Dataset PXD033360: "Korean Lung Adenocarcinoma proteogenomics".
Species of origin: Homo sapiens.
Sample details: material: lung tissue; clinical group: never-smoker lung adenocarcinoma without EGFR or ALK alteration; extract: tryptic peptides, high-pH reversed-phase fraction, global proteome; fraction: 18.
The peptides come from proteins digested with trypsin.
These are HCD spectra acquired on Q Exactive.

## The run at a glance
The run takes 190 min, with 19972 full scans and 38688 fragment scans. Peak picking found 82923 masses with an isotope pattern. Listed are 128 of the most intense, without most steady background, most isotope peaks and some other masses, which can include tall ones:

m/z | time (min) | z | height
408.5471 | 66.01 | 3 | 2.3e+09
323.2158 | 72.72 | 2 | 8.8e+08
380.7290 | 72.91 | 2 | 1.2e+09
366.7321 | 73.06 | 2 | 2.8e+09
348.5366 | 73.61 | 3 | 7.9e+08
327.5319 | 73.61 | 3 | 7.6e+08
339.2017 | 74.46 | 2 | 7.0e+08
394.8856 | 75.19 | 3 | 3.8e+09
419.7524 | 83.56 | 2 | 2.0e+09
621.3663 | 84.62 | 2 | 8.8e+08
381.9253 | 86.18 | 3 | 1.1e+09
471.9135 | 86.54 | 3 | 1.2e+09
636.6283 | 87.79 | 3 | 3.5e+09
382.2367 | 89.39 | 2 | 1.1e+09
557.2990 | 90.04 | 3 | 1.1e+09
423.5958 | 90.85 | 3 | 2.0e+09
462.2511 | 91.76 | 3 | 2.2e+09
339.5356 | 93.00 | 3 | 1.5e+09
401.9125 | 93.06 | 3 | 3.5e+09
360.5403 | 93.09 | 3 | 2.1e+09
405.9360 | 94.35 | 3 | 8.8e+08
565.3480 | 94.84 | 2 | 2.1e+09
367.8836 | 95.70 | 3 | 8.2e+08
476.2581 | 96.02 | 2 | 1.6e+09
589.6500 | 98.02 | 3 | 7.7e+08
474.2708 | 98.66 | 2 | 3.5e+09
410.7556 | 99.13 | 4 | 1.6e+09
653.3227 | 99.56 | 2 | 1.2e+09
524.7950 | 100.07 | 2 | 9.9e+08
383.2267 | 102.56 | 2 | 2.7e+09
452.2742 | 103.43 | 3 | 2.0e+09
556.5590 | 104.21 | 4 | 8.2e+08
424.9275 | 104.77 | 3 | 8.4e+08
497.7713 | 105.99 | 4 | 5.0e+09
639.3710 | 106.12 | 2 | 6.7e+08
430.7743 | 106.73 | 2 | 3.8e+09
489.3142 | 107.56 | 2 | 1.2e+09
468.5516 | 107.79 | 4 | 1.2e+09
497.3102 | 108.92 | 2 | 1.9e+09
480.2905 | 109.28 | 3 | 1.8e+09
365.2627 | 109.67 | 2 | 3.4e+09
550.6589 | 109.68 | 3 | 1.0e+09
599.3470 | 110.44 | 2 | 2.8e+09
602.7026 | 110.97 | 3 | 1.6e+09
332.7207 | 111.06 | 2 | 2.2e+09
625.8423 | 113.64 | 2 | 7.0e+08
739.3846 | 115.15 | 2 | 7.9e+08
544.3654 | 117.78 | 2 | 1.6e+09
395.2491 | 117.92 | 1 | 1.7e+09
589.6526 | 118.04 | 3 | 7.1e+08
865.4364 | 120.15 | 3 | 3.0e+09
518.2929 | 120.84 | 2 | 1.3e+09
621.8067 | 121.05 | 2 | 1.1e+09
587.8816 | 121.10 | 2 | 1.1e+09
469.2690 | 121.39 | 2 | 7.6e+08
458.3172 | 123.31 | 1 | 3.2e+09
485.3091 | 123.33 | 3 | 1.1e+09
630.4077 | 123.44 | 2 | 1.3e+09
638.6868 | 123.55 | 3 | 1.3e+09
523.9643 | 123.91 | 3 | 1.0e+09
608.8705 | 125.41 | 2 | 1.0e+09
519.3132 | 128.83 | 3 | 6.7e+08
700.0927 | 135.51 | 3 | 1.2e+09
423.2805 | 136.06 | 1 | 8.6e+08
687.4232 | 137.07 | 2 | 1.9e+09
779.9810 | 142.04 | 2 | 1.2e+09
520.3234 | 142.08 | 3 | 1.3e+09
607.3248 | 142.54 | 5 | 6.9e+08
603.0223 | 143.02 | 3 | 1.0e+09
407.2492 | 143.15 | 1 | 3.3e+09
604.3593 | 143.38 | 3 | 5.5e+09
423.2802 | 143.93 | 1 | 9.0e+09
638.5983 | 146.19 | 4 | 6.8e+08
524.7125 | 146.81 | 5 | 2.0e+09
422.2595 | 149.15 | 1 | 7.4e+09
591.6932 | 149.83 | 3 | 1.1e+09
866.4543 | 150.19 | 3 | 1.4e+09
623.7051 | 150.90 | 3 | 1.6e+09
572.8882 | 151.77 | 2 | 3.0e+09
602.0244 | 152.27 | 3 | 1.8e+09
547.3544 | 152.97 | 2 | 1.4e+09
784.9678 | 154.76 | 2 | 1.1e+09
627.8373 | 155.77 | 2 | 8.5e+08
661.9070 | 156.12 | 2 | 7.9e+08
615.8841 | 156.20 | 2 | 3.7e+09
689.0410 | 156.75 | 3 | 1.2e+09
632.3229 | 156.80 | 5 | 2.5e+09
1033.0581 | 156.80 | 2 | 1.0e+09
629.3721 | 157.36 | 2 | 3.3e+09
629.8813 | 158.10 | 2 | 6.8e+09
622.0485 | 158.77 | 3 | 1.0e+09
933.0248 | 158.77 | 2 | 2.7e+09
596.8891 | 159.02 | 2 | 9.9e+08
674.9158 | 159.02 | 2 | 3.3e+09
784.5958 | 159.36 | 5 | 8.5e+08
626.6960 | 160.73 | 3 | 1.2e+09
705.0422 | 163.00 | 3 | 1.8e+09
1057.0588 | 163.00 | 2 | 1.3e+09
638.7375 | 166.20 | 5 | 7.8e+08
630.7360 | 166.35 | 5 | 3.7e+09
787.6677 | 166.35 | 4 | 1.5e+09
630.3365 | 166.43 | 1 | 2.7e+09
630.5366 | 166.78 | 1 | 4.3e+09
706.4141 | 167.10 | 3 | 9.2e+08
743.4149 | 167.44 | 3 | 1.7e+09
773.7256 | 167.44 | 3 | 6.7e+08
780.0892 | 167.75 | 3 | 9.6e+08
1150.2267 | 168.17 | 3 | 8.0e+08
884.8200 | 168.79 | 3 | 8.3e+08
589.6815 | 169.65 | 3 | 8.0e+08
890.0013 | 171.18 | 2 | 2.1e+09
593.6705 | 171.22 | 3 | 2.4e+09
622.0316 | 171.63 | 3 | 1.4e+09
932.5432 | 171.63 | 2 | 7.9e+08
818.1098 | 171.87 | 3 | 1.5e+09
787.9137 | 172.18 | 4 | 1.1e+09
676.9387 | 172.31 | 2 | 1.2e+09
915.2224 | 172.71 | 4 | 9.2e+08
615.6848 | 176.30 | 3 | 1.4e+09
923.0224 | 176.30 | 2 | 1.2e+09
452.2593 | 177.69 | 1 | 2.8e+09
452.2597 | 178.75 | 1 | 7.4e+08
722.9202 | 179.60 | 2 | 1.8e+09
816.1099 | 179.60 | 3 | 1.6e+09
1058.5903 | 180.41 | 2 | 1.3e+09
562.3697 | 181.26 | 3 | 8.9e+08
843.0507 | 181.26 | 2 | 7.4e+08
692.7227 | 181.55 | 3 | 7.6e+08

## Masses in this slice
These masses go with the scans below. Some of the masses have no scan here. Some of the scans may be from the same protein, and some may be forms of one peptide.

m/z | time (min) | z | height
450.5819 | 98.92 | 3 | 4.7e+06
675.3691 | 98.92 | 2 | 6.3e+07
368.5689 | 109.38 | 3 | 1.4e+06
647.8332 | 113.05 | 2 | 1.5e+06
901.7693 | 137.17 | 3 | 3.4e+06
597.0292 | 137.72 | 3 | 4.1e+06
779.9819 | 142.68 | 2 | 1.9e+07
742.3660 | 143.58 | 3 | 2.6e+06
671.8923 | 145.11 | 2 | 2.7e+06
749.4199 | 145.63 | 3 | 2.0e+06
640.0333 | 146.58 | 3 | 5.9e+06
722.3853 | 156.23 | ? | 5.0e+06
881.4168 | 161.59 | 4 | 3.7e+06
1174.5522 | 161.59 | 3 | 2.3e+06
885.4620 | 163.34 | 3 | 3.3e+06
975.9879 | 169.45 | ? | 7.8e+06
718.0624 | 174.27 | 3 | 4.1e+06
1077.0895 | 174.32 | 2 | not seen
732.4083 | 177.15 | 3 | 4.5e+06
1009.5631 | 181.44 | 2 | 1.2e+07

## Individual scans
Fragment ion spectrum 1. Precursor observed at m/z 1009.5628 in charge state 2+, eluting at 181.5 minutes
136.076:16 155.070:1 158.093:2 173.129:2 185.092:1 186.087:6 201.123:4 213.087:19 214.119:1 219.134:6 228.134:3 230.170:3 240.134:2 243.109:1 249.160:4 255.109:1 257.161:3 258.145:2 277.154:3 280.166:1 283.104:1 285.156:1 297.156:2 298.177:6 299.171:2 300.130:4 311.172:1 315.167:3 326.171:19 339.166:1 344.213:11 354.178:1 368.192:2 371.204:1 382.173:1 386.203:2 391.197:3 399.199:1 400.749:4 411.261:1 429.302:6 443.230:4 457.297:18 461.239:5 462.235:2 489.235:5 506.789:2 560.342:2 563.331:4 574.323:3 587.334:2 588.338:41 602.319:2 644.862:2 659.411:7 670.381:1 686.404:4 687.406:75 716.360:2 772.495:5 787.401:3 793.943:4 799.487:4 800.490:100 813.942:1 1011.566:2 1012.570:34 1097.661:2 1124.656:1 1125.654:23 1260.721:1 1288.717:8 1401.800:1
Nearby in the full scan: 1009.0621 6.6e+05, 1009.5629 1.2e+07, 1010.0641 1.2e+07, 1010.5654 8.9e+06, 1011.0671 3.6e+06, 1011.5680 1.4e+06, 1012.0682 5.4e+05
Fragment ions:
219.13,y2
344.21,b1
457.30,b2
588.34,b3
687.41,b4
800.49,b5
1012.57,b7
1125.65,b8
1288.72,b9
1401.80,b10
201.12,y2-H2O
670.38,b4-NH3
429.30,a2
560.34,a3
659.41,a4
772.50,a5
1097.66,a8
1260.72,a9
158.09,int NA-CO
185.09,int PD-CO
186.09,int NA
213.09,int PD
214.12,int GGV
228.13,int LN
240.13,int GVT-H2O
243.11,int NAG
249.16,int LY-CO
258.15,int GVT
277.15,int LY
285.16,int AGGV
299.17,int LNA
300.13,int NAGG
315.17,int GGVT
326.17,int IPD
391.20,int YLN
462.24,int YLNA
489.24,int PDLY
602.32,int PDLYL
716.36,int PDLYLN
136.08,Imm-Y
230.17,tag ion
Candidate sequences:
* (+229.16)-NIMVIPDLYLNAGGVTV	very strong
Protein: Glutamate dehydrogenase 1, mitochondrial (GLUD1, P00367)

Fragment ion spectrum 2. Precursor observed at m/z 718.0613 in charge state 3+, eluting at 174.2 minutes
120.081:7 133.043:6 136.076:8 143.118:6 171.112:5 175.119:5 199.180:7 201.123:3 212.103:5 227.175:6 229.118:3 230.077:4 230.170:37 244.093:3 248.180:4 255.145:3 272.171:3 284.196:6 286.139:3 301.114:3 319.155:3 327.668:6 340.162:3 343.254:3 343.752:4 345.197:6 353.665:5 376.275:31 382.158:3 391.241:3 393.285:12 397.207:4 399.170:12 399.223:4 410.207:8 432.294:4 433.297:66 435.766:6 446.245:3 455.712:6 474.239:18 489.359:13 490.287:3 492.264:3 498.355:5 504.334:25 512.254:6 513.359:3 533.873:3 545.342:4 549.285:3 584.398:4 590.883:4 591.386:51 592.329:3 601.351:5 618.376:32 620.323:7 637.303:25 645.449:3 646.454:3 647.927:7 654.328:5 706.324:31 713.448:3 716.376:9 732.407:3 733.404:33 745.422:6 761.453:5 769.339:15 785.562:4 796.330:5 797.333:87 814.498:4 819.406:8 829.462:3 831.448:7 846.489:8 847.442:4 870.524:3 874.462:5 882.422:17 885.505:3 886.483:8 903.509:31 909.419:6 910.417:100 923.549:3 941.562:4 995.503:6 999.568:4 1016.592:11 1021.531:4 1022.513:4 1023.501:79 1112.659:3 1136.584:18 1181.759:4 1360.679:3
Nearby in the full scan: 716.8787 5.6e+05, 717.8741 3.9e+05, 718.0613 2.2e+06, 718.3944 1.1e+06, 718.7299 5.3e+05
Fragment ions:
376.28,y1
433.30,y2
504.33,y3
618.38,y4
733.40,y5
846.49,y6
903.51,y7
1016.59,y8
345.20,b1
474.24,b2
637.30,b3
797.33,b4
910.42,b5
1023.50,b6
1136.58,b7
601.35,y4-NH3
716.38,y5-NH3
829.46,y6-NH3
885.51,y7-H2O
886.48,y7-NH3
999.57,y8-NH3
1112.66,y9-NH3
446.25,a2
769.34,a4
882.42,a5
995.50,a6
143.12,int LG-CO
171.11,int LG
199.18,int IL-CO
201.12,int LD-CO
227.18,int IL
229.12,int LD
230.08,int DN
284.20,int ILG
286.14,int GLD
301.11,int DNA
399.22,int LGLD
133.04,Imm-C(cam)
136.08,Imm-Y
230.17,tag ion
Candidate sequences:
* (+229.16)-DEYC(+57.02)ILILGLDNAGK(+229.16)	very strong
Protein: ADP-ribosylation factor-related protein 1 (ARFRP1, Q13795)

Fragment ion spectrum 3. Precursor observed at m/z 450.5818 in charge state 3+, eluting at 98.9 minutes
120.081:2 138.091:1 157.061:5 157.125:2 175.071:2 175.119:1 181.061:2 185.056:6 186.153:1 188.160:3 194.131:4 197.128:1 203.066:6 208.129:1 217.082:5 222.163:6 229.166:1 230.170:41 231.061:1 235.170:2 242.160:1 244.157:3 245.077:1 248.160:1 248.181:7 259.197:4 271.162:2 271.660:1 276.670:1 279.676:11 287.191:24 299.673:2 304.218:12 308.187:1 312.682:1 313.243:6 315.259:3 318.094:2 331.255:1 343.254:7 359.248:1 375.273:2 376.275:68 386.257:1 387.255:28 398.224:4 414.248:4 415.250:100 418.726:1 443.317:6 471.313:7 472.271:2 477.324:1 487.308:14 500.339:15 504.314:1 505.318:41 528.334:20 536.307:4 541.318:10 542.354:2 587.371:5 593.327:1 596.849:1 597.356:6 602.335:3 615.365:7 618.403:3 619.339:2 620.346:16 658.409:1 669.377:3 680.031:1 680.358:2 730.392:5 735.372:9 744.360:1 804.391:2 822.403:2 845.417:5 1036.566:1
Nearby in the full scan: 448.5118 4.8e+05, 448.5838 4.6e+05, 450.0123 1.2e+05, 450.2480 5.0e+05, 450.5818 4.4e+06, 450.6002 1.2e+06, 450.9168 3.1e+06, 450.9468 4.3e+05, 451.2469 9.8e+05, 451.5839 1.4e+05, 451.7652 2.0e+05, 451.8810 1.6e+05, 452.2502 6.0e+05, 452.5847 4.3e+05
Fragment ions:
376.28,y1
505.32,y2
620.35,y3
735.37,y4
822.40,y5
287.19,b1
415.25,b2
528.33,b3
615.37,b4
730.39,b5
845.42,b6
359.25,y1-NH3
487.31,y2-H2O
244.16,y2-H2O^2
602.34,y3-H2O
804.39,y5-H2O
398.22,b2-NH3
597.36,b4-H2O
259.20,a1
387.26,a2
500.34,a3
587.37,a4
175.07,int SD-CO
185.06,int SD-H2O
203.07,int SD
217.08,int DE-CO
231.06,int DD
245.08,int DE
318.09,int SDD
230.17,tag ion
Candidate sequences:
* (+229.16)-GQLSDDEK(+229.16)	very strong
Protein: Myosin-11 (MYH11, P35749)

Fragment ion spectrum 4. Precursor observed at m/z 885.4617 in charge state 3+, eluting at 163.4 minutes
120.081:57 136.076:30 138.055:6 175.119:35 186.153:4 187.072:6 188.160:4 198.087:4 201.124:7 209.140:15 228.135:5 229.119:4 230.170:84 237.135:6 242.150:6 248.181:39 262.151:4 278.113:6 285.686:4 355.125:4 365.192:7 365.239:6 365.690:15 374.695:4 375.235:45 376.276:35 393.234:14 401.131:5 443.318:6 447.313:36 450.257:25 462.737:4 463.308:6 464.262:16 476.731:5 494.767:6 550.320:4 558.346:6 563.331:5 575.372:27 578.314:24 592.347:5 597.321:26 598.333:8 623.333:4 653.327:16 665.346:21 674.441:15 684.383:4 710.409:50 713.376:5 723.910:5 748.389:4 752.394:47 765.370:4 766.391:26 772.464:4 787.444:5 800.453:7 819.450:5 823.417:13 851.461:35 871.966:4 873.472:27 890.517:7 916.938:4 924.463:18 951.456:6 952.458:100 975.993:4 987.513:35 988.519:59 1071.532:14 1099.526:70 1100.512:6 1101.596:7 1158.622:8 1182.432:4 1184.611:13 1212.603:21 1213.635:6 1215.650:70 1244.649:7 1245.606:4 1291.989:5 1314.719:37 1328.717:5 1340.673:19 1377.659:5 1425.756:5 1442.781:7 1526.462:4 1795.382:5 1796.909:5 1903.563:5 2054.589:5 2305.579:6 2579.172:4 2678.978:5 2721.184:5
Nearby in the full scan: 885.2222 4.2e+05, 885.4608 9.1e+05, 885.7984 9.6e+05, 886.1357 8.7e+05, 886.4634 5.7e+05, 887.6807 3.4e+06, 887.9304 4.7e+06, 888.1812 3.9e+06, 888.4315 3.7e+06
Fragment ions:
175.12,y1
262.15,y2
375.24,y3
653.33,y5
752.39,y6
851.46,y7
988.52,y8
494.77,y8^2
1101.60,y9
1158.62,y10
1215.65,y11
1314.72,y12
1442.78,y13
393.23,b1
450.26,b2
578.31,b3
665.35,b4
766.39,b5
823.42,b6
952.46,b7
1099.53,b8
1212.60,b9
1340.67,b10
1425.76,y13-NH3
713.38,y13-NH3^2
748.39,b5-H2O
365.24,a1
550.32,a3
924.46,a7
1071.53,a8
1184.61,a9
187.07,int GE
201.12,int LS
209.14,int HV-CO
228.14,int QV
229.12,int DL
237.14,int HV
242.15,int LQ
365.19,int GGIH
120.08,Imm-F
136.08,Imm-Y
230.17,tag ion
Candidate sequences:
* (+229.16)-YGQSTGEFLQVGGIHVVYDLSR	very strong
Protein: 5'-nucleotidase (NT5E, P21589)

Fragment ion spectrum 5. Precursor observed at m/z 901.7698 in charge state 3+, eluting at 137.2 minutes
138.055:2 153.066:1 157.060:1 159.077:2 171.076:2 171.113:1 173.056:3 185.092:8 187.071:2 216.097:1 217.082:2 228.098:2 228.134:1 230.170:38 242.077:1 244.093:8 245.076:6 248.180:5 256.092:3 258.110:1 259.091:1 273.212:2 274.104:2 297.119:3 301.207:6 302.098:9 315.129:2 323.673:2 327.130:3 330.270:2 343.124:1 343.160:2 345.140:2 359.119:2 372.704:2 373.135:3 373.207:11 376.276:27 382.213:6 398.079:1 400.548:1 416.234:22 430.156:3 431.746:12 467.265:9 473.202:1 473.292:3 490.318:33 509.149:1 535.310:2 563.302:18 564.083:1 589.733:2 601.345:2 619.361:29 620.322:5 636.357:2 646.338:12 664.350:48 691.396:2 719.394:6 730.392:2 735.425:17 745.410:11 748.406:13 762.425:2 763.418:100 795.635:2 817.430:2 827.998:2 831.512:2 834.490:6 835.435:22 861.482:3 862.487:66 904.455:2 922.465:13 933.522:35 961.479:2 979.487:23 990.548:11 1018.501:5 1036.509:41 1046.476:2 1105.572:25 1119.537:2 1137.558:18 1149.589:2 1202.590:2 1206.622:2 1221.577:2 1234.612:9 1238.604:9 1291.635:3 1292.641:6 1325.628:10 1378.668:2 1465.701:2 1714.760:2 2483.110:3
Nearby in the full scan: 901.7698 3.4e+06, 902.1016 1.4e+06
Fragment ions:
376.28,y1
490.32,y2
619.36,y3
748.41,y4
835.44,y5
922.47,y6
979.49,y7
1036.51,y8
1137.56,y9
1238.60,y10
1325.63,y11
301.21,b1
416.23,b2
563.30,b3
664.35,b4
763.42,b5
862.49,b6
933.52,b7
990.55,b8
1105.57,b9
1234.61,b10
1291.64,b11
1378.67,b12
1465.70,b13
473.29,y2-NH3
601.35,y3-H2O
730.39,y4-H2O
817.43,y5-H2O
904.46,y6-H2O
961.48,y7-H2O
1018.50,y8-H2O
1119.54,y9-H2O
1221.58,y10-NH3
646.34,b4-H2O
745.41,b5-H2O
273.21,a1
535.31,a3
636.36,a4
735.43,a5
834.49,a6
1206.62,a10
159.08,int TG
171.11,int VA
173.06,int GD
187.07,int EG
216.10,int TGG
217.08,int SE
228.13,int VAG
244.09,int EN
245.08,int DE
256.09,int EGS-H2O
259.09,int EE
274.10,int EGS
302.10,int GDE
343.16,int VAGD
359.12,int GDEG
373.14,int EEN
230.17,tag ion
Candidate sequences:
* (+229.16)-ADFTVVAGDEGSSTTGGSSEENK(+229.16)	very strong
Protein: DNA ligase 3 (LIG3, P49916)

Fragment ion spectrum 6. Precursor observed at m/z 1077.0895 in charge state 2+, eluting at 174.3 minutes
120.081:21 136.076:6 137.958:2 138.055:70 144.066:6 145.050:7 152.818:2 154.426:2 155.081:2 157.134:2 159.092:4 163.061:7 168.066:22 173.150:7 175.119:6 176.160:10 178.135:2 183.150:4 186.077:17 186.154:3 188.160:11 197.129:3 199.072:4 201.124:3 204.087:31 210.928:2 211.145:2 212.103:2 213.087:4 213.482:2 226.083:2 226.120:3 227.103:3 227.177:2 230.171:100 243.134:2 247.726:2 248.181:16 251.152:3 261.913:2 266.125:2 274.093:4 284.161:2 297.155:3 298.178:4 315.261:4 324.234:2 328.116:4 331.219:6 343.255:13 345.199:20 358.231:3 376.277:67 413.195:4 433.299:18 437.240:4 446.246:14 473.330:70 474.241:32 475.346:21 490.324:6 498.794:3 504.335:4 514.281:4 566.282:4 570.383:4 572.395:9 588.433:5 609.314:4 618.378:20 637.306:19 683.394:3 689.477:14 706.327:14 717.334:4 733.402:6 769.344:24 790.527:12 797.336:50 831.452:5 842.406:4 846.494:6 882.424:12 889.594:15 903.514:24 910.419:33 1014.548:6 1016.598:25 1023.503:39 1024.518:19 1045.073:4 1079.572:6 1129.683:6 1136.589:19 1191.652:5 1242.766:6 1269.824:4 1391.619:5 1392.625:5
Fragment ions:
376.28,y1
433.30,y2
504.34,y3
618.38,y4
733.40,y5
846.49,y6
903.51,y7
1016.60,y8
1129.68,y9
1242.77,y10
345.20,b1
474.24,b2
637.31,b3
797.34,b4
910.42,b5
1023.50,b6
1136.59,b7
446.25,a2
609.31,a3
769.34,a4
882.42,a5
136.08,Imm-Y
230.17,tag ion
Candidate sequences:
* (+229.16)-DEYC(+57.02)ILILGLDNAGK(+229.16) selected as M+1	very strong
Protein: ADP-ribosylation factor-related protein 1 (ARFRP1, Q13795)

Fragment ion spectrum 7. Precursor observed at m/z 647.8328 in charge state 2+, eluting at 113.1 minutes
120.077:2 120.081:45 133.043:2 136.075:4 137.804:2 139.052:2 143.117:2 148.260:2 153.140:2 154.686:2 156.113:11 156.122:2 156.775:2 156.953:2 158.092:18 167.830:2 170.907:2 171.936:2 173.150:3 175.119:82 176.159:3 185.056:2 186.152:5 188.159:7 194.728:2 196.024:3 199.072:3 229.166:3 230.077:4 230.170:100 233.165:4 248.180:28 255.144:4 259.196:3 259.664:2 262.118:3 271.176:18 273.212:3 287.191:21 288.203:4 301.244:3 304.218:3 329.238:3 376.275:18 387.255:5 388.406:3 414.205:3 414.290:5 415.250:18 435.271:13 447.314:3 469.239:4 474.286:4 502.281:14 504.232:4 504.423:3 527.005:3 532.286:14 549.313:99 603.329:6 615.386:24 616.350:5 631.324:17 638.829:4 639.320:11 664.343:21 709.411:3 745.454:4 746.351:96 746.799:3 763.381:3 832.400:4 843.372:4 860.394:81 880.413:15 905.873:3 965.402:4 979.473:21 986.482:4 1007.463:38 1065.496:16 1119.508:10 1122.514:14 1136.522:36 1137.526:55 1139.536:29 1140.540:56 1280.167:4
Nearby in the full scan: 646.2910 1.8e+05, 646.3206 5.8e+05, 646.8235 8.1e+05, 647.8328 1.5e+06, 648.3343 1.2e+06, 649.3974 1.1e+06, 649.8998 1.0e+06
Fragment ions:
175.12,y1
288.20,y2
435.27,y3
549.31,y4
664.34,y5
880.41,y7
287.19,b1
415.25,b2
502.28,b3
631.32,b4
746.35,b5
860.39,b6
1007.46,b7
158.09,y1-NH3
271.18,y2-NH3
532.29,y4-NH3
843.37,b6-NH3
259.20,a1
387.26,a2
474.29,a3
603.33,a4
832.40,a6
979.47,a7
638.83,p-H2O^2
639.32,p-NH3^2
230.08,int DN
262.12,int NF
120.08,Imm-F
230.17,tag ion
Candidate sequences:
* (+229.16)-GQSEDNFLR	very strong
Protein: Zinc finger protein 652 (ZNF652, Q9Y2D9)

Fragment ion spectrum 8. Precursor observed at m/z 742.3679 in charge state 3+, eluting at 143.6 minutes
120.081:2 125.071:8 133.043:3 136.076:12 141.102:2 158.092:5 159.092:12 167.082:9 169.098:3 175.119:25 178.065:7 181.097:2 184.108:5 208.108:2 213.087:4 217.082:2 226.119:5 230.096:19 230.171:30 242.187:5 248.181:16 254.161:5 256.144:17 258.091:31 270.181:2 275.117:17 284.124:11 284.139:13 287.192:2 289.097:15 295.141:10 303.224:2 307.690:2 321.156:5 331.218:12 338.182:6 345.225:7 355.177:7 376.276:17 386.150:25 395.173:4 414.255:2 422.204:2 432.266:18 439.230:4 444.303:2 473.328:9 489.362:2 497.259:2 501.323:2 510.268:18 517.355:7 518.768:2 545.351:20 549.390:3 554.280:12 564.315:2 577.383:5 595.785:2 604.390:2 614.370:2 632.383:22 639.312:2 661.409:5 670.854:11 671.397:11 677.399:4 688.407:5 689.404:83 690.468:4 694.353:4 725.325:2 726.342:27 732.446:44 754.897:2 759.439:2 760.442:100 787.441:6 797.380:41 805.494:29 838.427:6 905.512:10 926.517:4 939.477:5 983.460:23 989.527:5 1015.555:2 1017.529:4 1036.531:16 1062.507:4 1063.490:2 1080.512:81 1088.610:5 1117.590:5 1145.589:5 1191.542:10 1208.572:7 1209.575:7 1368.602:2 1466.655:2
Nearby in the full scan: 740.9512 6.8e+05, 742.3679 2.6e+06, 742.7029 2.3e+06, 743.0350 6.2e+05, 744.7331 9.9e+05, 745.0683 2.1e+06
Fragment ions:
175.12,y1
338.18,y2
439.23,y3
510.27,y4
639.31,y5
726.34,y6
797.38,y7
983.46,y8
1080.51,y9
1208.57,y10
1368.60,y11
331.22,b1
432.27,b2
545.35,b3
632.38,b4
689.40,b5
760.44,b6
1017.53,b8
1145.59,b9
158.09,y1-NH3
321.16,y2-NH3
422.20,y3-NH3
1062.51,y9-H2O
1063.49,y9-NH3
1191.54,y10-NH3
595.79,y10-H2O^2
414.26,b2-H2O
614.37,b4-H2O
671.40,b5-H2O
303.22,a1
517.36,a3
604.39,a4
661.41,a5
732.45,a6
989.53,a8
1117.59,a9
141.10,int AP-CO
169.10,int AP
217.08,int SE
226.12,int QP
230.10,int PC(+57.02)-CO
256.14,int PW-CO
258.09,int PC(+57.02)
284.14,int PW
289.10,int C(+57.02)Q
355.18,int PWA
386.15,int PC(+57.02)Q
133.04,Imm-C(cam)
136.08,Imm-Y
159.09,Imm-W
230.17,tag ion
1209.58,y10 13C
Candidate sequences:
* (+229.16)-TTLSGAPC(+57.02)QPWASEATYR	very strong
Protein: Coagulation factor XII (F12, P00748)

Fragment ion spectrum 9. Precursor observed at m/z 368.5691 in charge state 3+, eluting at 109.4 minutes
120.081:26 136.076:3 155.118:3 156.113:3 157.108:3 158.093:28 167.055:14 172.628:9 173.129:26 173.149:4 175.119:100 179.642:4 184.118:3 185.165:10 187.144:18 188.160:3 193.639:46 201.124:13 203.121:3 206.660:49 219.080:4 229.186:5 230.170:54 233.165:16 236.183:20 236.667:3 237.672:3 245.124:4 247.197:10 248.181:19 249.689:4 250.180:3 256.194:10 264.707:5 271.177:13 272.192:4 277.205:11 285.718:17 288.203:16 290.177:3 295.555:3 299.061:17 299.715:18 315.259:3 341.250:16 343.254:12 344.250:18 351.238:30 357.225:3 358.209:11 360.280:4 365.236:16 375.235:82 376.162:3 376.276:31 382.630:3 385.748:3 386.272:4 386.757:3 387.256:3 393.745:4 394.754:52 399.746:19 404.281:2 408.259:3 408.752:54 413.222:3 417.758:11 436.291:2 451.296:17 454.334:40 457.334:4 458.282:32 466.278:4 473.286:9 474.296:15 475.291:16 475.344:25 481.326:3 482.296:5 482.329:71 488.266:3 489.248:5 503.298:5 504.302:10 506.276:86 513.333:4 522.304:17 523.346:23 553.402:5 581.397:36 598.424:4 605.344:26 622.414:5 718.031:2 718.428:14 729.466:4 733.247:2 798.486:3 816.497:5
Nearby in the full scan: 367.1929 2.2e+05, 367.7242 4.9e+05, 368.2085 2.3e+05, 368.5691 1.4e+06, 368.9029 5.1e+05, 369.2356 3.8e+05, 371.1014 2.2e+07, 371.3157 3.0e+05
Fragment ions:
175.12,y1
288.20,y2
375.24,y3
506.28,y4
605.34,y5
718.43,y6
386.27,b1
193.64,b1^2
250.18,b2^2
598.42,b3
299.72,b3^2
729.47,b4
365.24,b4^2
816.50,b5
408.75,b5^2
157.11,y1-H2O
158.09,y1-NH3
271.18,y2-NH3
357.23,y3-H2O
358.21,y3-NH3
488.27,y4-H2O
489.25,y4-NH3
482.33,b2-NH3
581.40,b3-NH3
798.49,b5-H2O
399.75,b5-H2O^2
173.13,int SI-CO
201.12,int SI
219.08,int MS
230.17,tag ion
Candidate sequences:
* (+229.16)-RLVMSIR	very strong
Protein: Replication protein A 70 kDa DNA-binding subunit (RPA1, P27694) (or a close relative)

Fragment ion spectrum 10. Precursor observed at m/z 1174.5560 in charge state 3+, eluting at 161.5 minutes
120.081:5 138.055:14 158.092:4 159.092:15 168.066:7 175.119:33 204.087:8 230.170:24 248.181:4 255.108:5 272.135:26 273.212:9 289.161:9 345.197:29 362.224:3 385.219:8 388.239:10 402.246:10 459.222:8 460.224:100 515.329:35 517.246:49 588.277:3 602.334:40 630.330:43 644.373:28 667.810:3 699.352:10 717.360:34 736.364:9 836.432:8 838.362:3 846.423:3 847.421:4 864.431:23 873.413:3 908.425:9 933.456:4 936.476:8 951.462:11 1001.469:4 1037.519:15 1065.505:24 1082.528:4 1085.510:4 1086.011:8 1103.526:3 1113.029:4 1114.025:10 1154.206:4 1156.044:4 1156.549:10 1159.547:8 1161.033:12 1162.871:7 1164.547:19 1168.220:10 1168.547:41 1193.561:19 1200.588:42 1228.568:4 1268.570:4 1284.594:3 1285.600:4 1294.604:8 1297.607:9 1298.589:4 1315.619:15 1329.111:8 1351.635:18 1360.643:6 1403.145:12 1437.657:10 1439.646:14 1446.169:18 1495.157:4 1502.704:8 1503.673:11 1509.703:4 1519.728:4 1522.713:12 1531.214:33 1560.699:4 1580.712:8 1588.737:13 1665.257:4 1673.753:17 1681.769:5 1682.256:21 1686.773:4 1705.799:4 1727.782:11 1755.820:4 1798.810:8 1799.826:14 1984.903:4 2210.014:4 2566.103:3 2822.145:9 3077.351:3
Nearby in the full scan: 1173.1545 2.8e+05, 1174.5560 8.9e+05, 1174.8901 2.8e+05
Fragment ions:
175.12,y1
289.16,y2
402.25,y3
515.33,y4
644.37,y5
936.48,y7
1037.52,y8
1200.59,y9
1315.62,y10
736.36,y11^2
908.43,y15^2
1001.47,y16^2
1085.51,y18^2
1114.03,y19^2
1164.55,y20^2
1228.57,y21^2
1285.60,y22^2
1329.11,y23^2
1446.17,y25^2
1502.70,y26^2
1531.21,y27^2
1588.74,y28^2
345.20,b1
460.22,b2
517.25,b3
630.33,b4
717.36,b5
864.43,b6
951.46,b7
1065.51,b8
1193.56,b9
1294.60,b10
1351.64,b11
1519.73,b13
1705.80,b14
1103.53,b19^2
1161.03,b20^2
1503.67,b25^2
1673.75,b28^2
158.09,y1-NH3
272.14,y2-NH3
385.22,y3-NH3
1297.61,y10-H2O
1298.59,y10-NH3
1727.78,y14-NH3
1798.81,y15-NH3
1984.90,y16-NH3
2210.01,y19-NH3
1156.04,y20-NH3^2
1437.66,y25-NH3^2
1522.71,y27-NH3^2
699.35,b5-H2O
846.42,b6-H2O
933.46,b7-H2O
1495.16,b25-NH3^2
1665.26,b28-NH3^2
602.33,a4
836.43,a6
1168.22,p-H2O^3
1168.55,p-NH3^3
120.08,Imm-F
159.09,Imm-W
230.17,tag ion
847.42,b6-H2O 13C
1086.01,y18^2 13C
1156.55,y20-NH3^2 13C
1799.83,y15-NH3 13C
Candidate sequences:
* (+229.16)-DDGISFSNQTGPAWAGSERDYTYEELLNR selected as M+1	very strong
Protein: Eukaryotic translation initiation factor 2 subunit 2 (EIF2S2, P20042)

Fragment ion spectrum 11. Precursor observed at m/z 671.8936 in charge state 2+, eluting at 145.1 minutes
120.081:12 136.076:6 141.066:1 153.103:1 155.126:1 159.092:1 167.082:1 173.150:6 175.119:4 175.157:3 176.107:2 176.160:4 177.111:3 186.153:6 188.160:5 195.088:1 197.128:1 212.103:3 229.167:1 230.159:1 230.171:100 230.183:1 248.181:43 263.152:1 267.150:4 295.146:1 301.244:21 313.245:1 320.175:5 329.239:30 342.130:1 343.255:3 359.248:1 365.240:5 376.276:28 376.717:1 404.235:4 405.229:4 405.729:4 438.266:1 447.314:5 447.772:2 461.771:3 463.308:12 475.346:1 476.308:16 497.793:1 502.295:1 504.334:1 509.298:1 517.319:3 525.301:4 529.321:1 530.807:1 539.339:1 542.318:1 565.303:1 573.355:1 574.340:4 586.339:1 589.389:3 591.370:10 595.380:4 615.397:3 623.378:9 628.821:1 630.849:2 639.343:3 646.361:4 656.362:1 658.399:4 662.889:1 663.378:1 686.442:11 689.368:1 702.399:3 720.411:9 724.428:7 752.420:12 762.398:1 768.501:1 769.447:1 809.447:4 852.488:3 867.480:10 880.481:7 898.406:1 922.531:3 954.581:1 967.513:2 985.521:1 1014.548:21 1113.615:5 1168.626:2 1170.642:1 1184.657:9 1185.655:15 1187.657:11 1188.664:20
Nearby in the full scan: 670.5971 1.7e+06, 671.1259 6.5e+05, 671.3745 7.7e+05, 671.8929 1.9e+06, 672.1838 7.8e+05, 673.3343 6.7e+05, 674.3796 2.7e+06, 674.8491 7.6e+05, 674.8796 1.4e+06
Fragment ions:
376.28,y1
463.31,y2
591.37,y3
720.41,y4
867.48,y5
1014.55,y6
329.24,b1
476.31,b2
623.38,b3
752.42,b4
880.48,b5
967.51,b6
359.25,y1-NH3
573.36,y3-H2O
574.34,y3-NH3
702.40,y4-H2O
301.24,a1
595.38,a3
724.43,a4
852.49,a5
662.89,p-H2O^2
663.38,p-NH3^2
120.08,Imm-F
230.17,tag ion
Candidate sequences:
* (+229.16)-VFFEQSK(+229.16)	very strong
Protein: DNA ligase 3 (LIG3, P49916)

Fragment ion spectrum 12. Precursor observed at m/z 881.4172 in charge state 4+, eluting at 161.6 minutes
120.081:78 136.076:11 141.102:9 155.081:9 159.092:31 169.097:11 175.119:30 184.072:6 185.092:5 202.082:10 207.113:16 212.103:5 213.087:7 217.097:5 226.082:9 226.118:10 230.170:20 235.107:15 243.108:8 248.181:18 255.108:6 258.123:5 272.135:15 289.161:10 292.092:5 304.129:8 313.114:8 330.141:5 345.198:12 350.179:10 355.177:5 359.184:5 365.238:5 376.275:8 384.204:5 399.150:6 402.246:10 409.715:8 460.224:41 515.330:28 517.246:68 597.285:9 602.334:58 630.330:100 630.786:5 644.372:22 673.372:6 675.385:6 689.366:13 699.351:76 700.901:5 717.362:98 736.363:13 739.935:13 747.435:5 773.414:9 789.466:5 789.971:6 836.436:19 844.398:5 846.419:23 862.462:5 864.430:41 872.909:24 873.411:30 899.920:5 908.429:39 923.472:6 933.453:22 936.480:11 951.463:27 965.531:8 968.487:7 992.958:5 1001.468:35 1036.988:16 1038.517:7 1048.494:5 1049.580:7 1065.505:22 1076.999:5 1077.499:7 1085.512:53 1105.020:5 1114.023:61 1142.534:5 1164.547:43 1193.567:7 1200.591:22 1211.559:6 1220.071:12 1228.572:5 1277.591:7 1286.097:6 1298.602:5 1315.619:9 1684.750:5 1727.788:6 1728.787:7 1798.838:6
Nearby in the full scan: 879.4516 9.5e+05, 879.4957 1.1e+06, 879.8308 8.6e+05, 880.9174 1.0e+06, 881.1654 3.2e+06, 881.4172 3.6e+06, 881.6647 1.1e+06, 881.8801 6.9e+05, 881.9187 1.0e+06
Fragment ions:
175.12,y1
289.16,y2
402.25,y3
515.33,y4
644.37,y5
773.41,y6
936.48,y7
1200.59,y9
1315.62,y10
736.36,y11^2
844.40,y13^2
872.91,y14^2
908.43,y15^2
1001.47,y16^2
1036.99,y17^2
1085.51,y18^2
1114.02,y19^2
1164.55,y20^2
1228.57,y21^2
345.20,b1
460.22,b2
517.25,b3
630.33,b4
717.36,b5
864.43,b6
951.46,b7
1065.51,b8
1193.57,b9
272.14,y2-NH3
1727.79,y14-NH3
1798.84,y15-NH3
899.92,y15-NH3^2
992.96,y16-NH3^2
1077.00,y18-NH3^2
1105.02,y19-H2O^2
1220.07,y21-NH3^2
699.35,b5-H2O
846.42,b6-H2O
933.45,b7-H2O
1277.59,b10-NH3
602.33,a4
689.37,a5
836.44,a6
923.47,a7
141.10,int PA-CO
155.08,int GP
169.10,int PA
184.07,int SN-H2O
202.08,int SN
207.11,int SF-CO
217.10,int SF-H2O
226.12,int GPA
235.11,int SF
243.11,int NQ
258.12,int AW
330.14,int SNQ
355.18,int PAW
120.08,Imm-F
136.08,Imm-Y
159.09,Imm-W
230.17,tag ion
873.41,y14^2 13C
1077.50,y18-NH3^2 13C
1728.79,y14-NH3 13C
Candidate sequences:
* (+229.16)-DDGISFSNQTGPAWAGSERDYTYEELLNR selected as M+2	very strong
Protein: Eukaryotic translation initiation factor 2 subunit 2 (EIF2S2, P20042)

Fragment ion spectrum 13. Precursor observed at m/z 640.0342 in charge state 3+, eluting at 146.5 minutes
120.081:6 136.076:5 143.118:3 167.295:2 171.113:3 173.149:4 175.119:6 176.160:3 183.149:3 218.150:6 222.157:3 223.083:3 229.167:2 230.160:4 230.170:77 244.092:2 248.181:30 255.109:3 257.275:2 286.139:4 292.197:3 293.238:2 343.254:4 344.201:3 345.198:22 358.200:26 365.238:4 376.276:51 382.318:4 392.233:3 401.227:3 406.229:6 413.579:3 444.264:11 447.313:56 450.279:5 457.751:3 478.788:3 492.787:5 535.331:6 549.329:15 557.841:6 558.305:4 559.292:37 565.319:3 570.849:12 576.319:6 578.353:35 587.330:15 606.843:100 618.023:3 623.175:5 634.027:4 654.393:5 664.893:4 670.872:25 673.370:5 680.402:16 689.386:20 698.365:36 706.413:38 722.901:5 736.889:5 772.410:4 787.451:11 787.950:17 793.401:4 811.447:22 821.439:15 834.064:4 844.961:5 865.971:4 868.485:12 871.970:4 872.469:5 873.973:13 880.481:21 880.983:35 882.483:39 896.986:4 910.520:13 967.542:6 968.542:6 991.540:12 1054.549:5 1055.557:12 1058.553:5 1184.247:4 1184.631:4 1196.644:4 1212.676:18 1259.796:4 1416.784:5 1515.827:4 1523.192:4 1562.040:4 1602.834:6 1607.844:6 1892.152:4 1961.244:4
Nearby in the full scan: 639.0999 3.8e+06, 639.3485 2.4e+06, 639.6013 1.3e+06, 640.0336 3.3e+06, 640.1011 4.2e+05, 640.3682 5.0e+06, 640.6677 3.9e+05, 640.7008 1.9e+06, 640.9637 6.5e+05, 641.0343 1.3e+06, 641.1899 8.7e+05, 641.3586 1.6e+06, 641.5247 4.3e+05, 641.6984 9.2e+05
Fragment ions:
376.28,y1
447.31,y2
578.35,y3
706.41,y4
821.44,y5
991.54,y7
680.40,y10^2
787.45,y12^2
345.20,b1
444.26,b2
559.29,b3
358.20,b4^2
492.79,b7^2
549.33,b8^2
1212.68,b9
606.84,b9^2
670.87,b10^2
689.39,y4-NH3
698.37,b4-NH3
811.45,b5-NH3
406.23,b5-NH3^2
910.52,b6-NH3
967.54,b7-NH3
634.03,p-H2O^3
143.12,int GL-CO
171.11,int GL
244.09,int DQ
286.14,int GLD
230.17,tag ion
787.95,y12^2 13C
968.54,b7-NH3 13C
Candidate sequences:
* (+229.16)-DVDRIVGLDQMAK(+229.16)	very strong
Protein: Myosin-11 (MYH11, P35749)

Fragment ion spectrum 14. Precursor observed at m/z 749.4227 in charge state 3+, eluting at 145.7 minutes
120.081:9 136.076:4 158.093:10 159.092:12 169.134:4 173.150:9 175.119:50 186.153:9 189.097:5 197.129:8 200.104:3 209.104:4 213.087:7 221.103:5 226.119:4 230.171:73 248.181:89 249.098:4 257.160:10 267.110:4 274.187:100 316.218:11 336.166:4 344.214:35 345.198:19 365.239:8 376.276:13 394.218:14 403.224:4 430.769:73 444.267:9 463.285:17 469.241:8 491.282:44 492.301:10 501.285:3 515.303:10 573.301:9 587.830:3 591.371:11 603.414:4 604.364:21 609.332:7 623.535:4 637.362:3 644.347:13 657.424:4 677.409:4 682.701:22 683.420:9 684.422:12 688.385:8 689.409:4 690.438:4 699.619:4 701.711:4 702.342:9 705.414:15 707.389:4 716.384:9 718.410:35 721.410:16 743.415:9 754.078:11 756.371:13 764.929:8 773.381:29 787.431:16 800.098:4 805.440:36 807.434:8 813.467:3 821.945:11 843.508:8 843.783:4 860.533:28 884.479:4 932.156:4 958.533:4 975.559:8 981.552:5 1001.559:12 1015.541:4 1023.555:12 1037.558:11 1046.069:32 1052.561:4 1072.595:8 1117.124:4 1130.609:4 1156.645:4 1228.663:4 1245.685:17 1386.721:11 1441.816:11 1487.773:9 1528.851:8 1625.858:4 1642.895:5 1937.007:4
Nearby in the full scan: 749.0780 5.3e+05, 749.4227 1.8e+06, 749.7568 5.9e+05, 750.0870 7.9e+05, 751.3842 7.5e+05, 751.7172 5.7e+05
Fragment ions:
175.12,y1
603.41,y3
860.53,y5
430.77,y5^2
975.56,y6
587.83,y8^2
1245.69,y9
1441.82,y11
721.41,y11^2
1528.85,y12
764.93,y12^2
1642.90,y13
821.95,y13^2
344.21,b1
491.28,b2
604.36,b3
718.41,b4
805.44,b5
1001.56,b7
1072.60,b8
1386.72,b11
158.09,y1-NH3
657.42,y4-NH3
843.51,y5-NH3
958.53,y6-NH3
1156.65,y8-H2O
1228.66,y9-NH3
787.43,b5-H2O
884.48,b6-H2O
316.22,a1
463.29,a2
743.42,p-H2O^3
169.13,int PV-CO
197.13,int PV
200.10,int AQ
120.08,Imm-F
159.09,Imm-W
230.17,tag ion
Candidate sequences:
* (+229.16)-NFINSPVAQADWAAK(+229.16)R	very strong
Protein: Myosin-11 (MYH11, P35749)

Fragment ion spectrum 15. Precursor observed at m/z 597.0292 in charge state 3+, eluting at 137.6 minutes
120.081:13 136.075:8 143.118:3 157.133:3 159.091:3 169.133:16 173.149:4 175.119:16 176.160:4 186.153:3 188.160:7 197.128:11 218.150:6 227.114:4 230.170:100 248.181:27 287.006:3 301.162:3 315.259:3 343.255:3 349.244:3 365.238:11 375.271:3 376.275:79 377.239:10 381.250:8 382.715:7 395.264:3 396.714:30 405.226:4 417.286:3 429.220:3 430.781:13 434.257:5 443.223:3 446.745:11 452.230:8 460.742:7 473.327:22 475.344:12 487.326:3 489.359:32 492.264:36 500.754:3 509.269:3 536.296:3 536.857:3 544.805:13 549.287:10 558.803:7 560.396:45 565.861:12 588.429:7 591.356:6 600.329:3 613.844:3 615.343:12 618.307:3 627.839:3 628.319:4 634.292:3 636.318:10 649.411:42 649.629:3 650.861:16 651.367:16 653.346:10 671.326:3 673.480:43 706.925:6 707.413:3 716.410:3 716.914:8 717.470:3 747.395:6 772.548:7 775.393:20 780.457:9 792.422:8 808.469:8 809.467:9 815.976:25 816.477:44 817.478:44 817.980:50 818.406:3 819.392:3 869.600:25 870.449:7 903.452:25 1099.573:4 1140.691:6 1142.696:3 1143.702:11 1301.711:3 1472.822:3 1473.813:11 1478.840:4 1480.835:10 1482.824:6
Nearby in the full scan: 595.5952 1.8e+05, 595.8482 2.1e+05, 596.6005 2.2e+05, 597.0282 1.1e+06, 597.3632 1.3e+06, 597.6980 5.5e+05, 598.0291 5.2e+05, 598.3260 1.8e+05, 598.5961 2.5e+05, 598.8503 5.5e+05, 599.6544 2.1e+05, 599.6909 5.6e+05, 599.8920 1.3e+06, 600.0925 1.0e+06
Fragment ions:
376.28,y1
489.36,y2
560.40,y3
673.48,y4
772.55,y5
869.60,y6
649.41,y10^2
706.93,y11^2
377.24,b1
492.26,b2
549.29,b3
636.32,b4
792.42,b5
396.71,b5^2
460.74,b6^2
509.27,b7^2
558.80,b8^2
615.34,b9^2
650.86,b10^2
618.31,b4-H2O
775.39,b5-NH3
903.45,b6-NH3
452.23,b6-NH3^2
500.75,b7-NH3^2
1099.57,b8-NH3
349.24,a1
591.36,p-NH3^3
169.13,int PV-CO
197.13,int PV
301.16,int GSR
381.25,int PVLA
429.22,int GSRQ
120.08,Imm-F
230.17,tag ion
651.37,b10^2 13C
Candidate sequences:
* (+229.16)-FDGSRQPVLAIK(+229.16)	very strong
Protein: Replication protein A 70 kDa DNA-binding subunit (RPA1, P27694)

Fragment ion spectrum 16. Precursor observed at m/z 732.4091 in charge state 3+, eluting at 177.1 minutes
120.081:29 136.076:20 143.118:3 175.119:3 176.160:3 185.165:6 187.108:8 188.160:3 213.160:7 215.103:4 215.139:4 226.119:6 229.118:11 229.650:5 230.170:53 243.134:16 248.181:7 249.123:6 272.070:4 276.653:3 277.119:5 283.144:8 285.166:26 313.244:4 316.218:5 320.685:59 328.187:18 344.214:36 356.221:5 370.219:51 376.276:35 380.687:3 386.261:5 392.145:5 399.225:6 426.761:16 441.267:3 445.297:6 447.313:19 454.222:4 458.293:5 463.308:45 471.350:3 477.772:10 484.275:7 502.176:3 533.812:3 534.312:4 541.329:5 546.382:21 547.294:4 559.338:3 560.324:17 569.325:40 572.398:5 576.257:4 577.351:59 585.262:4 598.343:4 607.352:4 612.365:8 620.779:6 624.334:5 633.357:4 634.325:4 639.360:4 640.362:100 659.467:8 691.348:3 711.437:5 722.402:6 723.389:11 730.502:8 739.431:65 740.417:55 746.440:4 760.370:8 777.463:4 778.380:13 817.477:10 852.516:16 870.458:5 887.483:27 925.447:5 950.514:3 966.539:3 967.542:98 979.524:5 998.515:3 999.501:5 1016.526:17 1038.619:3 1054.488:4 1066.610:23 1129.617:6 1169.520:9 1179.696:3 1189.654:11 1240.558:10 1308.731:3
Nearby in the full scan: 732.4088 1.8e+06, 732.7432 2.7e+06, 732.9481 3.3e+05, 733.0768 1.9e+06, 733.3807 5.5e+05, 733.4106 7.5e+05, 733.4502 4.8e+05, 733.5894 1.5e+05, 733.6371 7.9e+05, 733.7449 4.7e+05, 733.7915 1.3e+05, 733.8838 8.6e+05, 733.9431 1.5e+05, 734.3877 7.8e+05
Fragment ions:
376.28,y1
463.31,y2
577.35,y3
740.42,y4
887.48,y5
1016.53,y6
1129.62,y7
344.21,b1
441.27,b2
569.33,b3
640.36,b4
739.43,b5
852.52,b6
967.54,b7
1066.61,b8
1179.70,b9
1308.73,b10
445.30,y2-H2O
559.34,y3-H2O
560.32,y3-NH3
723.39,y4-NH3
870.46,y5-NH3
998.52,y6-H2O
999.50,y6-NH3
722.40,b5-NH3
950.51,b7-NH3
316.22,a1
541.33,a3
612.37,a4
711.44,a5
1038.62,a8
185.17,int VL-CO
187.11,int DV-CO
213.16,int VL
215.10,int DV
215.14,int LE-CO
226.12,int PQ
229.12,int LD
243.13,int LE
249.12,int EF-CO
277.12,int EF
328.19,int VLD
399.23,int AVLD
624.33,int PQAVLD
120.08,Imm-F
136.08,Imm-Y
230.17,tag ion
Candidate sequences:
* (+229.16)-NPQAVLDVLEFYNSK(+229.16)	very strong
Protein: Serine/threonine-protein kinase PAK 1 (PAK1, Q13153)

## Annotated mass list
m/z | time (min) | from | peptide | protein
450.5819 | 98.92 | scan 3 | (+229.16)-GQLSDDEK(+229.16) | MYH11
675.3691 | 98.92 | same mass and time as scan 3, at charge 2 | (+229.16)-GQLSDDEK(+229.16) | MYH11
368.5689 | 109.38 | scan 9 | (+229.16)-RLVMSIR | RPA1 (or a close relative)
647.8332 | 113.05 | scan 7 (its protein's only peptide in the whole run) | (+229.16)-GQSEDNFLR | ZNF652 (rests on one peptide)
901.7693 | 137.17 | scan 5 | (+229.16)-ADFTVVAGDEGSSTTGGSSEENK(+229.16) | LIG3
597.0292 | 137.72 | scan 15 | (+229.16)-FDGSRQPVLAIK(+229.16) | RPA1
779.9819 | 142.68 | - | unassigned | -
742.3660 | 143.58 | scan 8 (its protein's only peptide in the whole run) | (+229.16)-TTLSGAPC(+57.02)QPWASEATYR | F12 (rests on one peptide)
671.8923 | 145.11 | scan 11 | (+229.16)-VFFEQSK(+229.16) | LIG3
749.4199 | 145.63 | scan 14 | (+229.16)-NFINSPVAQADWAAK(+229.16)R | MYH11
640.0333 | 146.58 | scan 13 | (+229.16)-DVDRIVGLDQMAK(+229.16) | MYH11
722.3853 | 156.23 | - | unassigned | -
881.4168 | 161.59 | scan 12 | (+229.16)-DDGISFSNQTGPAWAGSERDYTYEELLNR selected as M+2 | EIF2S2
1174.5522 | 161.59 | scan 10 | (+229.16)-DDGISFSNQTGPAWAGSERDYTYEELLNR selected as M+1 | EIF2S2
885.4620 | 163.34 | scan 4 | (+229.16)-YGQSTGEFLQVGGIHVVYDLSR | NT5E
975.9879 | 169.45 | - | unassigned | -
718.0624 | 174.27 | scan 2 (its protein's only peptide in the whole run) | (+229.16)-DEYC(+57.02)ILILGLDNAGK(+229.16) | ARFRP1 (rests on one peptide)
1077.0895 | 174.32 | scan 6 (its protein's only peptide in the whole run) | (+229.16)-DEYC(+57.02)ILILGLDNAGK(+229.16) selected as M+1 | ARFRP1 (rests on one peptide)
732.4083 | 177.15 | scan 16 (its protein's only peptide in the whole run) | (+229.16)-NPQAVLDVLEFYNSK(+229.16) | PAK1 (rests on one peptide)
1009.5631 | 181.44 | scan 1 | (+229.16)-NIMVIPDLYLNAGGVTV | GLUD1

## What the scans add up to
- Scans 3, 13 and 14: 3 peptides of Myosin-11 (MYH11, P35749). These scans cover residues 5-12, 19-34 and 621-633 of its 1972 residues.
- Scans 5 and 11: 2 peptides of DNA ligase 3 (LIG3, P49916). These scans cover residues 356-362 and 836-858 of its 1009 residues.
- Scans 9 and 15: 2 peptides of Replication protein A 70 kDa DNA-binding subunit (RPA1, P27694). These scans cover residues 368-379 and 605-611 of its 616 residues. 1 of the peptides could also come from a close relative.